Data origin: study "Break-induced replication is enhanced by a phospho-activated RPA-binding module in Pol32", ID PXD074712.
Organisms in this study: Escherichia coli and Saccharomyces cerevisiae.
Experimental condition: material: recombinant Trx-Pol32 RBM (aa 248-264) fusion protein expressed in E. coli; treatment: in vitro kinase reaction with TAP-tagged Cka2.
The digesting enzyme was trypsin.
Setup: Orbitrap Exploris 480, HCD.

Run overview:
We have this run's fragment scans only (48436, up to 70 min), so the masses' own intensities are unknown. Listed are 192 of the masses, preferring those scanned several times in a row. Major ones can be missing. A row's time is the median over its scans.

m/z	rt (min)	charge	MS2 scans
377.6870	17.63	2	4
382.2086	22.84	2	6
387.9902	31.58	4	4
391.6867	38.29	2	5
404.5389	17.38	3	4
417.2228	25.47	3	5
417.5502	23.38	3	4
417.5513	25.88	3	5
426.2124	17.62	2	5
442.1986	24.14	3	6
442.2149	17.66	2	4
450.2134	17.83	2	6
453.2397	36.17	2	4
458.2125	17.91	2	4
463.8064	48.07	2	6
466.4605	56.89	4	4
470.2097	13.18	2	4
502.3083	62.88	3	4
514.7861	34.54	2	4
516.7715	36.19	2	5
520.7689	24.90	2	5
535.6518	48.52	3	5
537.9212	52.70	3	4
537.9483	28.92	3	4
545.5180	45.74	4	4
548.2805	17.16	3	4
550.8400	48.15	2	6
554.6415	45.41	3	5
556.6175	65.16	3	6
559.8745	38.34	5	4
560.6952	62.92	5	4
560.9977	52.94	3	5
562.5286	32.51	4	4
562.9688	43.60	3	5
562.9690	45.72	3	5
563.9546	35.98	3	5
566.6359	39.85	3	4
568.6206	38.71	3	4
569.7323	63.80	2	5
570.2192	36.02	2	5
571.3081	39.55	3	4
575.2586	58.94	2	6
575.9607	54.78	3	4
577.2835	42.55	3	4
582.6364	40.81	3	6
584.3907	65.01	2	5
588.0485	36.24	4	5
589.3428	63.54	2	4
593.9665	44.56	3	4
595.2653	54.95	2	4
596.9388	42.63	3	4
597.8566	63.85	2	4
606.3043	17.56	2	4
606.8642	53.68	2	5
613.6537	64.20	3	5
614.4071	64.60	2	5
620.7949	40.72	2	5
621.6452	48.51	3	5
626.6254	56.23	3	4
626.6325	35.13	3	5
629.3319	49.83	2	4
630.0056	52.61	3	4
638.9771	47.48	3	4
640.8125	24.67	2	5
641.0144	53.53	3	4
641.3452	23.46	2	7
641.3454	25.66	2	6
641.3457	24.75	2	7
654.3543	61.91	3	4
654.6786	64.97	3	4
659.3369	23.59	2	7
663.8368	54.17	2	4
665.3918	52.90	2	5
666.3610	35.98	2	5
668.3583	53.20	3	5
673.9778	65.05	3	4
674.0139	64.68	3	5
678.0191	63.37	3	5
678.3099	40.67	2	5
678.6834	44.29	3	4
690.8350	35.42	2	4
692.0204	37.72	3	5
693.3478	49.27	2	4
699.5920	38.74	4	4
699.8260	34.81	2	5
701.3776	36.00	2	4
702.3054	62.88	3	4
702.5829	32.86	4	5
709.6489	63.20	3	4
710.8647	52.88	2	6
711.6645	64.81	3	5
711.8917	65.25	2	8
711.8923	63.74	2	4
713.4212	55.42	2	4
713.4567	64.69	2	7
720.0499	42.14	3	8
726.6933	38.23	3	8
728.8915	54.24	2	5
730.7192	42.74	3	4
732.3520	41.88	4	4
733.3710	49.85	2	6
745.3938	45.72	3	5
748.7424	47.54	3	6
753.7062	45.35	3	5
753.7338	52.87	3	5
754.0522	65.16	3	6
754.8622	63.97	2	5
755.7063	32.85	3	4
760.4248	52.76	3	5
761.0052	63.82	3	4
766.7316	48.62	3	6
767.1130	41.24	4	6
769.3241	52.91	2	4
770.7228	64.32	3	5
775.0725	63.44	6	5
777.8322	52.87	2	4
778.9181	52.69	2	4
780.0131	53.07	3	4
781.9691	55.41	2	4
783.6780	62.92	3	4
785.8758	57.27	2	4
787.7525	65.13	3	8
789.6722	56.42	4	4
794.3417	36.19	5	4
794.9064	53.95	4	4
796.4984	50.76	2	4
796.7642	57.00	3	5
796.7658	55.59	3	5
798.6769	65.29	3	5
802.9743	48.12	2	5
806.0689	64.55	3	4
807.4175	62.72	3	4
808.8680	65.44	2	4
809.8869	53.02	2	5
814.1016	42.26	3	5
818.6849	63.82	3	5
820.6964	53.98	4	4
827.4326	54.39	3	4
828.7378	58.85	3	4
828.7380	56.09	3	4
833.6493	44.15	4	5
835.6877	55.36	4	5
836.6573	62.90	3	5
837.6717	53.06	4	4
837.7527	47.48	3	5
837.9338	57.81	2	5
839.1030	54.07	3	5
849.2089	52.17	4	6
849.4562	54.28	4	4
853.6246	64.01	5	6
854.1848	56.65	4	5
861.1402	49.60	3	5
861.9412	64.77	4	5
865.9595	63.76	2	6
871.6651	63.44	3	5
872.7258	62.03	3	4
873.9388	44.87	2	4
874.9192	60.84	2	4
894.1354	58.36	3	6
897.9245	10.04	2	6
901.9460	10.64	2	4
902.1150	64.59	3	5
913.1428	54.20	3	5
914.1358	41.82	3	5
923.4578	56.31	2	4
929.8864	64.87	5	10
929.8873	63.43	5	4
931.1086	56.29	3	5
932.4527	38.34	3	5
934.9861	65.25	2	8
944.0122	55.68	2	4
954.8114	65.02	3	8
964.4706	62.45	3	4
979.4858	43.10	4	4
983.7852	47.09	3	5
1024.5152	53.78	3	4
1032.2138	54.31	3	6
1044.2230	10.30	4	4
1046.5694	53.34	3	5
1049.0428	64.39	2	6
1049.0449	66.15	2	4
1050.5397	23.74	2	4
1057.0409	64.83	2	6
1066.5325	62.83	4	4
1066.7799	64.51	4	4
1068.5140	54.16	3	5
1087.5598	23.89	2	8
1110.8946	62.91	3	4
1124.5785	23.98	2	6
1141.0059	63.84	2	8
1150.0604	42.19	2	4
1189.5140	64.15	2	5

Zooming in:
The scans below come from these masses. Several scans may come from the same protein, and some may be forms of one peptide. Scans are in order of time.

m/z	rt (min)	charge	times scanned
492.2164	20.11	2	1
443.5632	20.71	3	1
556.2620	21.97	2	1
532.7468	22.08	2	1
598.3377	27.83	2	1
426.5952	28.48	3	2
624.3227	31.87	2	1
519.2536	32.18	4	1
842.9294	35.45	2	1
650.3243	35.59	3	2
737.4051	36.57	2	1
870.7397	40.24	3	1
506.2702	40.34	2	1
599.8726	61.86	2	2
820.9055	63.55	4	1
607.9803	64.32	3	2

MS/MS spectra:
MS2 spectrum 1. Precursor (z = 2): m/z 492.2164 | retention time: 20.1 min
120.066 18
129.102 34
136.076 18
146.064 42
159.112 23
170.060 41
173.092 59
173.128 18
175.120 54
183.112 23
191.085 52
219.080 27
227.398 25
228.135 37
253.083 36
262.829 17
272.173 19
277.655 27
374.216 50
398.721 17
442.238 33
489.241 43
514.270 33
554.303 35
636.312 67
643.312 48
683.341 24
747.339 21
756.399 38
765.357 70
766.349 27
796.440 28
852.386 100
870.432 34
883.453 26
ID: MSEFDAQR
How sure: 99%
From: UPF0509 protein YciZ (yciZ, Q8X3T5)
Annotation: y1 = 175.120, a2 = 191.085, b2 = 219.080, y3 = 374.216, y4 = 489.241, y5 = 636.312, y6-H2O = 747.339, y6 = 765.357, y7 = 852.386

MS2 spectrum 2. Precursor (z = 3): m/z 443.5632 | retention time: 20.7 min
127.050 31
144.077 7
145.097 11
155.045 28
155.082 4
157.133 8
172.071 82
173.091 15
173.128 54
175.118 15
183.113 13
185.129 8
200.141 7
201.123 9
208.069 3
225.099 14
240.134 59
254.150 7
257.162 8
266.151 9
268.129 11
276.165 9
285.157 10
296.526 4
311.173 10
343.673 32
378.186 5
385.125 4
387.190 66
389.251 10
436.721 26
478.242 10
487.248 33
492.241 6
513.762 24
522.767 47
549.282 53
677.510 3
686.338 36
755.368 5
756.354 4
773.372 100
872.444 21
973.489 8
ID: GNIATVSHC(+57.02)ITR
How sure: 99%
From: PTS system trehalose-specific EIIBC component (treB, P36672)
Annotation: a2 = 144.077, internal AT-CO = 145.097, b2-NH3 = 155.045, internal AT-H2O = 155.082, internal IA-CO = 157.133, b2 = 172.071, internal AT = 173.091, internal TV-CO = 173.128, y1 = 175.118, internal TV-H2O = 183.113, internal IA = 185.129, internal TV = 201.123, internal SH = 225.099, a3 = 257.162, b3-NH3 = 268.129, y2 = 276.165, b3 = 285.157, y5²⁺ = 343.673, y6-H2O²⁺ = 378.186, y6²⁺ = 387.190, y3 = 389.251, y7²⁺ = 436.721, y8-H2O²⁺ = 478.242, y8²⁺ = 487.248, y9-H2O²⁺ = 513.762, y9²⁺ = 522.767, y4 = 549.282, y5 = 686.338, y6-H2O = 755.368, y6-NH3 = 756.354, y6 = 773.372, y7 = 872.444, y8 = 973.489

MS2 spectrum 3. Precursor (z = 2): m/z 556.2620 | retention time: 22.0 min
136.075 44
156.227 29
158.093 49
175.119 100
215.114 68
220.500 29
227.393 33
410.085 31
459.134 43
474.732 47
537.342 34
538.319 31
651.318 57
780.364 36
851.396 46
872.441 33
ID: YPAEFSGGQR
How sure: 99%
From: Uncharacterized ABC transporter ATP-binding protein YejF (yejF, P33916)
Annotation: imm Y = 136.075, y1-NH3 = 158.093, y1 = 175.119, y9²⁺ = 474.732, y6 = 651.318, y7 = 780.364, y8 = 851.396

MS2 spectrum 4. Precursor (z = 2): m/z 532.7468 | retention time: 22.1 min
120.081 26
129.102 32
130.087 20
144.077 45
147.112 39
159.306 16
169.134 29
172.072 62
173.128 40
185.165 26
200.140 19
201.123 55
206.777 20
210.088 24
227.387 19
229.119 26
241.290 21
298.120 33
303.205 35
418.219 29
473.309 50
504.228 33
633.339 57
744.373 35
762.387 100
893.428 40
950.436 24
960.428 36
ID: NGMEC(+57.02)GIGVK
How sure: 99%
From: Translation initiation factor IF-2 (infB, P0A706)
Annotation: y1-H2O = 129.102, y1-NH3 = 130.087, a2 = 144.077, y1 = 147.112, b2 = 172.072, y3 = 303.205, y5 = 473.309, y6 = 633.339, y7-H2O = 744.373, y7 = 762.387, y8 = 893.428, y9 = 950.436

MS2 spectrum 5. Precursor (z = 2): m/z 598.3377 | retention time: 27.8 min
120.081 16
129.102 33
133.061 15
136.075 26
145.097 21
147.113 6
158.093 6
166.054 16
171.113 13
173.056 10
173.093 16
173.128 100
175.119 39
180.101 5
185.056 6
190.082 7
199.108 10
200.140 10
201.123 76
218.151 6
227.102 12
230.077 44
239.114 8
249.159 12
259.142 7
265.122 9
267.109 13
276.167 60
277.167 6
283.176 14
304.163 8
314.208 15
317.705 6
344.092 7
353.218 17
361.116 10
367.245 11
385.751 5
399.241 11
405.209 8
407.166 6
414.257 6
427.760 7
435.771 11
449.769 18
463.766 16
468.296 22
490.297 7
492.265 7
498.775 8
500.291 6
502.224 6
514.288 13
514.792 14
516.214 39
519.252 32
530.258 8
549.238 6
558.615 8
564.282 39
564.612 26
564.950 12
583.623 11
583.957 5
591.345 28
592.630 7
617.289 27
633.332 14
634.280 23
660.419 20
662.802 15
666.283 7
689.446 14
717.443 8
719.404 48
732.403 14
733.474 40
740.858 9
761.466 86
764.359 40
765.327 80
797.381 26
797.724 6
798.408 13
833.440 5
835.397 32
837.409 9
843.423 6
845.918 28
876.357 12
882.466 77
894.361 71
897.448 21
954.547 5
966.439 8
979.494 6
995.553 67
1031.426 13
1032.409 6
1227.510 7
ID: TVIYQTTITR
How sure: 99%
From: PTS system glucitol/sorbitol-specific EIIA component (srlB, Q8X857)
Annotation: imm Y = 136.075, y1-NH3 = 158.093, a2 = 173.128, y1 = 175.119, b2 = 201.123, y2-NH3 = 259.142, y2 = 276.167, b3 = 314.208, y4 = 490.297, y5 = 591.345, y6 = 719.404, y7 = 882.466, y8 = 995.553
Apparently also in the isolation window: DNMAFSPEER/2 at m/z 598.26, with b2 = 230.077, y2 = 304.163, b3 = 361.116, y4 = 530.258, y5 = 617.289, y6 = 764.359, y7 = 835.397, y8 = 966.439

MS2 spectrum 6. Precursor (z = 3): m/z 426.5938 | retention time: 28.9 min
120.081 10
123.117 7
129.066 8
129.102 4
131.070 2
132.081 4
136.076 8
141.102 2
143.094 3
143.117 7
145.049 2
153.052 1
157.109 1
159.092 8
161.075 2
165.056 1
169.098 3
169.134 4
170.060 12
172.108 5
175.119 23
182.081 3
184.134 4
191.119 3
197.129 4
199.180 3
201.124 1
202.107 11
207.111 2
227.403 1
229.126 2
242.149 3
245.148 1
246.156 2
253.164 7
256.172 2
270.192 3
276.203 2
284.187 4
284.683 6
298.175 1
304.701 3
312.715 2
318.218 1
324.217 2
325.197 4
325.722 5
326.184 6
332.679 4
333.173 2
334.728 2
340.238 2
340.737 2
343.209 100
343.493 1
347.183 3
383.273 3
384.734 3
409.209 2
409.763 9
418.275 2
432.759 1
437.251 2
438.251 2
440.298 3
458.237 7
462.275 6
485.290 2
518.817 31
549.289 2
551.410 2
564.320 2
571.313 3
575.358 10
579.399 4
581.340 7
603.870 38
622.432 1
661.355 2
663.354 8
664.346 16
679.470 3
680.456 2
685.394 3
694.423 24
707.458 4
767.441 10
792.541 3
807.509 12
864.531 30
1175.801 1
ID: AGIIRPVLDPAR
How sure: 99%
From: Sulfite reductase [NADPH] hemoprotein beta-component (cysI, Q8X7U2)
Annotation: b2 = 129.066, internal PA-CO = 141.102, y1-H2O = 157.109, internal PA = 169.098, internal PV-CO = 169.134, y3²⁺ = 172.108, y1 = 175.119, internal PV = 197.129, y2-NH3 = 229.126, b3 = 242.149, y2 = 246.156, b5²⁺ = 256.172, internal IR = 270.192, b6²⁺ = 304.701, y3-H2O = 325.197, y3-NH3 = 326.184, y3 = 343.209, internal IIR = 383.273, internal GIIR = 440.298, y4 = 458.237, y8²⁺ = 462.275, y9²⁺ = 518.817, y10²⁺ = 575.358, y11²⁺ = 603.870, b7 = 707.458, y7 = 767.441

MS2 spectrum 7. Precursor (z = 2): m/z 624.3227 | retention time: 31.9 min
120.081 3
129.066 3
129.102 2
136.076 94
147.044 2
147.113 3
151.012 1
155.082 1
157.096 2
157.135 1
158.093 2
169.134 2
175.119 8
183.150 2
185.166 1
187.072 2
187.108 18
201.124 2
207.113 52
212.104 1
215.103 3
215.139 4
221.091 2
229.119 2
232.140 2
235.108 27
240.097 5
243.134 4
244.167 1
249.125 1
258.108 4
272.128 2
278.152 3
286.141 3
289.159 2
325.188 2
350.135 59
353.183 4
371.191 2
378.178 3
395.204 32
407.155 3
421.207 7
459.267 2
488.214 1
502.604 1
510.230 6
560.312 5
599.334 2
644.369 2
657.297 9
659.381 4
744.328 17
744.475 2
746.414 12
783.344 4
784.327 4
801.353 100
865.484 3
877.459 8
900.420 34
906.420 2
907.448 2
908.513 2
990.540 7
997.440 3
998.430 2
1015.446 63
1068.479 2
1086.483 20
ID: EQLMSVTGINR
How sure: 90%
From: DNA polymerase III subunit delta' (holB, P28631)
Annotation: y1-NH3 = 158.093, y1 = 175.119, b2-H2O = 240.097, b2 = 258.108, y2 = 289.159, b3-H2O = 353.183, b3 = 371.191, y4 = 459.267, y5 = 560.312, y6 = 659.381, y7 = 746.414, y8 = 877.459, y9 = 990.540
Apparently also in the isolation window: YADVGSFDYGR/2 at m/z 625.28, with y2 = 232.140, b2 = 235.108, b3 = 350.135, y3 = 395.204, y4 = 510.230, y5 = 657.297, y6 = 744.328, y7 = 801.353, y8 = 900.420, y9 = 1015.446, y10 = 1086.483

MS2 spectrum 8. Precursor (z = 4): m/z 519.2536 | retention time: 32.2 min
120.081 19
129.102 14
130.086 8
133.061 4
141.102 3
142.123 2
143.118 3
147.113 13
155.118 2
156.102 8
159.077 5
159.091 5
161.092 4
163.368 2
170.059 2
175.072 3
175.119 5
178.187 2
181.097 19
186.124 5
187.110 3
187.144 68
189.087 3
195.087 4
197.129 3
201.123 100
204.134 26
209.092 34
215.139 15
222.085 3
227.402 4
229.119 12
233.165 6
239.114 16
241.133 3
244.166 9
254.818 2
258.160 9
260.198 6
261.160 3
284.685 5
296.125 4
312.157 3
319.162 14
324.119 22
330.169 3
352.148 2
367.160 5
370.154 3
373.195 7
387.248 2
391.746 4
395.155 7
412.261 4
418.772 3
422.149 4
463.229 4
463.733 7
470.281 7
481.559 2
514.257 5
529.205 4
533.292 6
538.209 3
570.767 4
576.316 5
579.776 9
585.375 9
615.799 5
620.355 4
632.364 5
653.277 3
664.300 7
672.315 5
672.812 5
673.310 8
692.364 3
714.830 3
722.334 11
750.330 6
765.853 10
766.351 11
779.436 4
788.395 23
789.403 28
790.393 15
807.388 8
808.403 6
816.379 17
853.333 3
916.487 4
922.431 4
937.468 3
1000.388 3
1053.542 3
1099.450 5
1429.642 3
ID: DITLTSTC(+57.02)EHHFVTIDGK
How sure: 99%
From: GTP cyclohydrolase 1 (folE, P0A6T7)
Annotation: imm F = 120.081, y1-H2O = 129.102, y1-NH3 = 130.086, y1 = 147.113, y2-H2O = 186.124, y2-NH3 = 187.110, a2 = 201.123, y2 = 204.134, b2 = 229.119, b3-H2O = 312.157, y3 = 319.162, b3 = 330.169, b12³⁺ = 481.559, y5 = 533.292, y6 = 632.364, y12²⁺ = 722.334, y13²⁺ = 765.853, y13²⁺+i = 766.351, y7 = 779.436, y14-H2O²⁺ = 807.388, y14²⁺ = 816.379, y8 = 916.487, y9 = 1053.542

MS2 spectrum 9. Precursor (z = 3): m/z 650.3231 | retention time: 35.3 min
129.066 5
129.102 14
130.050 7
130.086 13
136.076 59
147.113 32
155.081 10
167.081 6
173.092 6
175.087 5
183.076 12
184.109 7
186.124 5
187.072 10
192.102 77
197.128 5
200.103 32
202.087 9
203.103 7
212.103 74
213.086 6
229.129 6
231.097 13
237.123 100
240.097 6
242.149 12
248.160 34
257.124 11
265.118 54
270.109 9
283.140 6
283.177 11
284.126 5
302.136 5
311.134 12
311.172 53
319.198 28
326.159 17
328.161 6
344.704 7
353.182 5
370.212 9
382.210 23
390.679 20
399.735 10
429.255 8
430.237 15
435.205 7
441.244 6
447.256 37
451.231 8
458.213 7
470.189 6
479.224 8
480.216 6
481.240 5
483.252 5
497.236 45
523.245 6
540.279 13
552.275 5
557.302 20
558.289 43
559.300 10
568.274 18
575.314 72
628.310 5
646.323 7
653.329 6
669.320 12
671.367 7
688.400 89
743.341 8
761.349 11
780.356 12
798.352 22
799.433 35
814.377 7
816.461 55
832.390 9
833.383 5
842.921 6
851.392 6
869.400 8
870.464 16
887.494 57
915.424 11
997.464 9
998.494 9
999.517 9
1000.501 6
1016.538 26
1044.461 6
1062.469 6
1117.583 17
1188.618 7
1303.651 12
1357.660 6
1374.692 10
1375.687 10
ID: YTPNVADATEAQIQQATK
How sure: 99%
From: Cytochrome bd-I ubiquinol oxidase subunit 1 (cydA, P0ABJ9)
Annotation: y1-H2O = 129.102, y1-NH3 = 130.086, imm Y = 136.076, y1 = 147.113, internal AT-H2O = 155.081, internal AT = 173.092, internal PN-CO = 184.109, internal AD = 187.072, internal AQ = 200.103, internal TE-CO = 203.103, internal PN = 212.103, internal TE-H2O = 213.086, internal QQ-CO = 229.129, internal TE = 231.097, a2 = 237.123, internal QI = 242.149, y2 = 248.160, internal QQ = 257.124, b2 = 265.118, internal ATE-H2O = 284.126, internal ATE = 302.136, internal PNV = 311.172, y3 = 319.198, internal QQA = 328.161, y6²⁺ = 344.704, internal QIQ = 370.212, internal PNVA = 382.210, internal AQIQ = 441.244, y4 = 447.256, internal PNVAD = 497.236, y5-H2O = 557.302, y5-NH3 = 558.289, y10²⁺ = 559.300, internal PNVADA = 568.274, y5 = 575.314, b6-H2O = 628.310, b6 = 646.323, y6-NH3 = 671.367, y6 = 688.400, b7-H2O = 743.341, b7 = 761.349, y7-NH3 = 799.433, b8-H2O = 814.377, y7 = 816.461, b8 = 832.390, y16²⁺ = 842.921, y8-NH3 = 870.464, y8 = 887.494, b9-H2O = 915.424, y9-NH3 = 999.517, y9 = 1016.538, b10-H2O = 1044.461, b10 = 1062.469, y10 = 1117.583, y11 = 1188.618, y12 = 1303.651, y13-NH3 = 1357.660, y13 = 1374.692, y13+i = 1375.687

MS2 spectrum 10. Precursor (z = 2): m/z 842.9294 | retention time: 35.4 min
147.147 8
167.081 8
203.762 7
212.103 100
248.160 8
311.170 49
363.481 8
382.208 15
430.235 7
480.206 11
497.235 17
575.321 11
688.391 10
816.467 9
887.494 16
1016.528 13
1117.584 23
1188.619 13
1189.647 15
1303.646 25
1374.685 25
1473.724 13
Against scan 9, the neutral mass is about 264.10 Da lighter. Shared peaks include scan 9's y5, y6, y8, y9, y10, y11, y12 and y13. Shifted by that mass: scan 9's b7 to 497.235 (b5 here).
ID: PNVADATEAQIQQATK
How sure: 99%
From: Cytochrome bd-I ubiquinol oxidase subunit 1 (cydA, P0ABJ9)
Annotation: b2 = 212.103, y2 = 248.160, b3 = 311.170, b4 = 382.208, b5-NH3 = 480.206, b5 = 497.235, y5 = 575.321, y6 = 688.391, y8 = 887.494, y9 = 1016.528, y10 = 1117.584, y11 = 1188.619, y12 = 1303.646, y13 = 1374.685

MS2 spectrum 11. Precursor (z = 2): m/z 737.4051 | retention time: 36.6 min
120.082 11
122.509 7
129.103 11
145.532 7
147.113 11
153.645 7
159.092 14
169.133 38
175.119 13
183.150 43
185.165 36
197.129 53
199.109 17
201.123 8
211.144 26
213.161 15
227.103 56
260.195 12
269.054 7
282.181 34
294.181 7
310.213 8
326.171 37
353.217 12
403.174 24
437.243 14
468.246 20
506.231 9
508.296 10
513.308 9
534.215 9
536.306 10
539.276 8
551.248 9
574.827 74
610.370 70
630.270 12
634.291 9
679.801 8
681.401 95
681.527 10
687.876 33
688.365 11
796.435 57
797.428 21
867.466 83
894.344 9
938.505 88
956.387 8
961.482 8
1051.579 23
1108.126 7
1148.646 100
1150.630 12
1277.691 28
ID: VPEPLAADAPPQLR
How sure: 99%
From: 2-octaprenylphenol hydroxylase (ubiI, Q8XD31)
Annotation: a2 = 169.133, y1 = 175.119, internal PL-CO = 183.150, b2 = 197.129, internal PE-CO = 199.109, internal PL = 211.144, internal PE = 227.103, internal PLA = 282.181, b3 = 326.171, internal PLAA = 353.217, internal PEPL = 437.243, internal PLAAD = 468.246, y4 = 513.308, b5 = 536.306, y11²⁺ = 574.827, y5 = 610.370, y6 = 681.401, y13²⁺ = 687.876, y7 = 796.435, y8 = 867.466, y9 = 938.505, b10 = 961.482, y10 = 1051.579, y11 = 1148.646, y12 = 1277.691

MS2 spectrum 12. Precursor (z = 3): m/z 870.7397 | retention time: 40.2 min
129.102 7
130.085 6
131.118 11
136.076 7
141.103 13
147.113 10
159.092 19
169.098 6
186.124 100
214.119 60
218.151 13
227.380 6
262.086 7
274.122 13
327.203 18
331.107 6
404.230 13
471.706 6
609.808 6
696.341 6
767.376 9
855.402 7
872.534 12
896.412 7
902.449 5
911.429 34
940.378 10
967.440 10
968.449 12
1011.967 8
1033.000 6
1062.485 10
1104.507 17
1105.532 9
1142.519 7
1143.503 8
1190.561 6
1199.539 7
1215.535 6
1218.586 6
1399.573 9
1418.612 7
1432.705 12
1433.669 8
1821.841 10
ID: NVLC(+57.02)TSNPYESQLHAEAYEWAK
How sure: 99%
From: Sulfite reductase [NADPH] hemoprotein beta-component (cysI, Q8X7U2)
Annotation: y1-H2O = 129.102, y1-NH3 = 130.085, imm Y = 136.076, y1 = 147.113, imm W = 159.092, a2 = 186.124, b2 = 214.119, y2 = 218.151, internal C(+57.02)T = 262.086, internal LC(+57.02) = 274.122, b3 = 327.203, y3 = 404.230, y5 = 696.341, y6 = 767.376, y7 = 896.412, y15²⁺ = 911.429, y8 = 967.440, y16²⁺ = 968.449, y17²⁺ = 1011.967, y18²⁺ = 1062.485, y9 = 1104.507, y19²⁺ = 1142.519, y12 = 1432.705, y15 = 1821.841

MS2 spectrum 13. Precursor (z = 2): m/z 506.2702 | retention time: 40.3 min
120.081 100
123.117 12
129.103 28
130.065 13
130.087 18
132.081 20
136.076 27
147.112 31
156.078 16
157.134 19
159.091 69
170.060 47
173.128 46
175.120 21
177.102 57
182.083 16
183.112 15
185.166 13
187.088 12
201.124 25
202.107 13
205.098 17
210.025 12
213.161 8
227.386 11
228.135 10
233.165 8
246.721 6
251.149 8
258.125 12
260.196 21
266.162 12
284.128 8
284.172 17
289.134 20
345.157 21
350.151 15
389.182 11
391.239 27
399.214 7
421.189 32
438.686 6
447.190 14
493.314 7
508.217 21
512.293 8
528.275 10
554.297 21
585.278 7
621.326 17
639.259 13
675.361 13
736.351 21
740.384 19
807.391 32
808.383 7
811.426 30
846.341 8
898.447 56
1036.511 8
ID: ISAWYMLK
How sure: 99%
From: Cytochrome bd-I ubiquinol oxidase subunit 1 (cydA, P0ABJ9)
Annotation: y1-H2O = 129.103, y1-NH3 = 130.087, imm Y = 136.076, y1 = 147.112, imm W = 159.091, a2 = 173.128, b2-H2O = 183.112, b2 = 201.124, y2 = 260.196, internal SAW = 345.157, y3 = 391.239, internal AWY = 421.189, internal SAWY = 508.217, y4 = 554.297, y5 = 740.384, y6 = 811.426, y7 = 898.447

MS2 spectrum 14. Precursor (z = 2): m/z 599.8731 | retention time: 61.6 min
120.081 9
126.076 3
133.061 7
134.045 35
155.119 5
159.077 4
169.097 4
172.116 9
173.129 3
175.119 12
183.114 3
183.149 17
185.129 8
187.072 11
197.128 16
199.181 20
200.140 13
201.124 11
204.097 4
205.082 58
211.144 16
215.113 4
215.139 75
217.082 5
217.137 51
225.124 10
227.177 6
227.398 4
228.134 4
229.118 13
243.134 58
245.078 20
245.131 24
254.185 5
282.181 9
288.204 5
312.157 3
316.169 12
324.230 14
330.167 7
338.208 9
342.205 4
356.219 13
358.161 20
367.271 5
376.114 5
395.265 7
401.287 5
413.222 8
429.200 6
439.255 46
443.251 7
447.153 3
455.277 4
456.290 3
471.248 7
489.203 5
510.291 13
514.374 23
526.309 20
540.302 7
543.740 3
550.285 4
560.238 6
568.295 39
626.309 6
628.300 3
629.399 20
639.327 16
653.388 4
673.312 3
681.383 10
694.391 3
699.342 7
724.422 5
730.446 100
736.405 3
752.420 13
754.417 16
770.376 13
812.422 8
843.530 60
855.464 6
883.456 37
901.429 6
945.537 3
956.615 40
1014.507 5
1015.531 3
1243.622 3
ID: ELLITDLLLR
How sure: 99%
From: DNA polymerase III subunit delta' (holB, P28631)
Annotation: y1 = 175.119, a2 = 215.139, b2-H2O = 225.124, b2 = 243.134, y2 = 288.204, internal ITD-H2O = 312.157, internal ITD = 330.167, b3-H2O = 338.208, internal DLL = 342.205, b3 = 356.219, y3 = 401.287, internal LITD = 443.251, y4 = 514.374, y5 = 629.399, y6 = 730.446, y7 = 843.530, y8 = 956.615

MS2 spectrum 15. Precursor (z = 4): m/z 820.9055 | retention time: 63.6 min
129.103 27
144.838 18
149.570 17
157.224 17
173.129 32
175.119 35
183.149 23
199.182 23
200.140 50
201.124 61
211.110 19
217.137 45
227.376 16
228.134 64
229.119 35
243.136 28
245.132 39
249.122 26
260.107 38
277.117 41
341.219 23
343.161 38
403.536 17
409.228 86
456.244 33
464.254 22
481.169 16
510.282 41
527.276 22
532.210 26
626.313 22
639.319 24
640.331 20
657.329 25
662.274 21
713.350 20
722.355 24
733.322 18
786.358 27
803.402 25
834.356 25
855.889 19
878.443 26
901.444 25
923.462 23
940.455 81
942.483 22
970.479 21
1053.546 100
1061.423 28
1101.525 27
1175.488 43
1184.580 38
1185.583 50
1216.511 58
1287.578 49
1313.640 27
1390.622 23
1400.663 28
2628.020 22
ID: SLIAGHMTEIMQLLNLDLADDSLM(+15.99)ETPHR
How sure: 90%
From: GTP cyclohydrolase 1 (folE, P0A6T7)
Annotation: a2 = 173.129, y1 = 175.119, b2 = 201.124, internal LLN = 341.219, internal NLD = 343.161, y3 = 409.228, internal LNLD = 456.244, y4 = 510.282, b10²⁺ = 527.276, y5 = 639.319, y6 = 786.358, y23³⁺ = 901.444, b9 = 940.455, b10 = 1053.546, b11 = 1184.580, b11+i = 1185.583, y10 = 1216.511, y11 = 1287.578, y12 = 1400.663

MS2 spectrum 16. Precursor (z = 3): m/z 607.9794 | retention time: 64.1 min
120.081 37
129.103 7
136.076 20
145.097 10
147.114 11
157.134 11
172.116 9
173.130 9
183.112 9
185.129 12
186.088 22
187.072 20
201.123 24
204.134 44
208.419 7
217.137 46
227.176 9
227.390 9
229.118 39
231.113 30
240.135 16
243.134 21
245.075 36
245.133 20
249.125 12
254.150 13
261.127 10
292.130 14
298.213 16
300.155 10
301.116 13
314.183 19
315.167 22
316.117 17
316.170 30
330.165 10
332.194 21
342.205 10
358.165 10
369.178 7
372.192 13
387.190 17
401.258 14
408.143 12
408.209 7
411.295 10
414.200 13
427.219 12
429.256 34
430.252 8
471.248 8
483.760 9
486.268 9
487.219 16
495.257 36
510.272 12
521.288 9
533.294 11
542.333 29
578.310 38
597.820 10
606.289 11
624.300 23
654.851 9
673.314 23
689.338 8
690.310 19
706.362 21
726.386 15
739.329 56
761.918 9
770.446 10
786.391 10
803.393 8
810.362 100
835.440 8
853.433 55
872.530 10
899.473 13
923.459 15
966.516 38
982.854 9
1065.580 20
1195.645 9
ID: MIALILDEIADEYQGK
How sure: 75%
Annotation: y1-H2O = 129.103, imm Y = 136.076, y1 = 147.114, y2 = 204.134, a2 = 217.137, b2 = 245.133, internal IAL = 298.213, internal IAD = 300.155, y3-H2O = 314.183, y3-NH3 = 315.167, internal ADE = 316.117, b3 = 316.170, y3 = 332.194, internal ILD = 342.205, internal LDE = 358.165, a4 = 401.258, internal DEY = 408.143, internal IALI = 411.295, b4 = 429.256, internal ILDE = 471.248, y4 = 495.257, b5 = 542.333, y5-H2O = 606.289, y5 = 624.300, y6 = 739.329, b7 = 770.446, y7 = 810.362, y8 = 923.459

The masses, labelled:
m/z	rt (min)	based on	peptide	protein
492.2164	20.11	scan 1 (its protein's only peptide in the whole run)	MSEFDAQR	yciZ (rests on one peptide)
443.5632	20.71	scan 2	GNIATVSHC(+57.02)ITR	treB
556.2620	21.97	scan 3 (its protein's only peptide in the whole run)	YPAEFSGGQR	yejF (rests on one peptide)
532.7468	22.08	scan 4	NGMEC(+57.02)GIGVK	infB
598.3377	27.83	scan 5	TVIYQTTITR	srlB
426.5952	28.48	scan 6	AGIIRPVLDPAR	cysI
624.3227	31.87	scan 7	EQLMSVTGINR	holB
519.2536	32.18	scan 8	DITLTSTC(+57.02)EHHFVTIDGK	folE
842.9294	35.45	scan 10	PNVADATEAQIQQATK	cydA
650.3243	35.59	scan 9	YTPNVADATEAQIQQATK	cydA
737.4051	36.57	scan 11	VPEPLAADAPPQLR	ubiI
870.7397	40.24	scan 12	NVLC(+57.02)TSNPYESQLHAEAYEWAK	cysI
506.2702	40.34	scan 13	ISAWYMLK	cydA
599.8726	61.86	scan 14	ELLITDLLLR	holB
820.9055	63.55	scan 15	SLIAGHMTEIMQLLNLDLADDSLM(+15.99)ETPHR	folE
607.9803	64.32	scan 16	MIALILDEIADEYQGK (uncertain)	-

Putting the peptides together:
- Scans 6 and 12: 2 peptides of Sulfite reductase [NADPH] hemoprotein beta-component (cysI, Q8X7U2). These scans cover residues 154-175 and 555-566 of its 570 residues.
- Scans 7 and 14: 2 peptides of DNA polymerase III subunit delta' (holB, P28631). These scans cover residues 298-318 of its 334 residues.
- Scans 8 and 15: 2 peptides of GTP cyclohydrolase 1 (folE, P0A6T7). These scans cover residues 38-66 and 104-121 of its 222 residues.
- Scans 9, 10 and 13: 3 peptides of Cytochrome bd-I ubiquinol oxidase subunit 1 (cydA, P0ABJ9). These scans cover residues 202-209 and 360-377 of its 522 residues.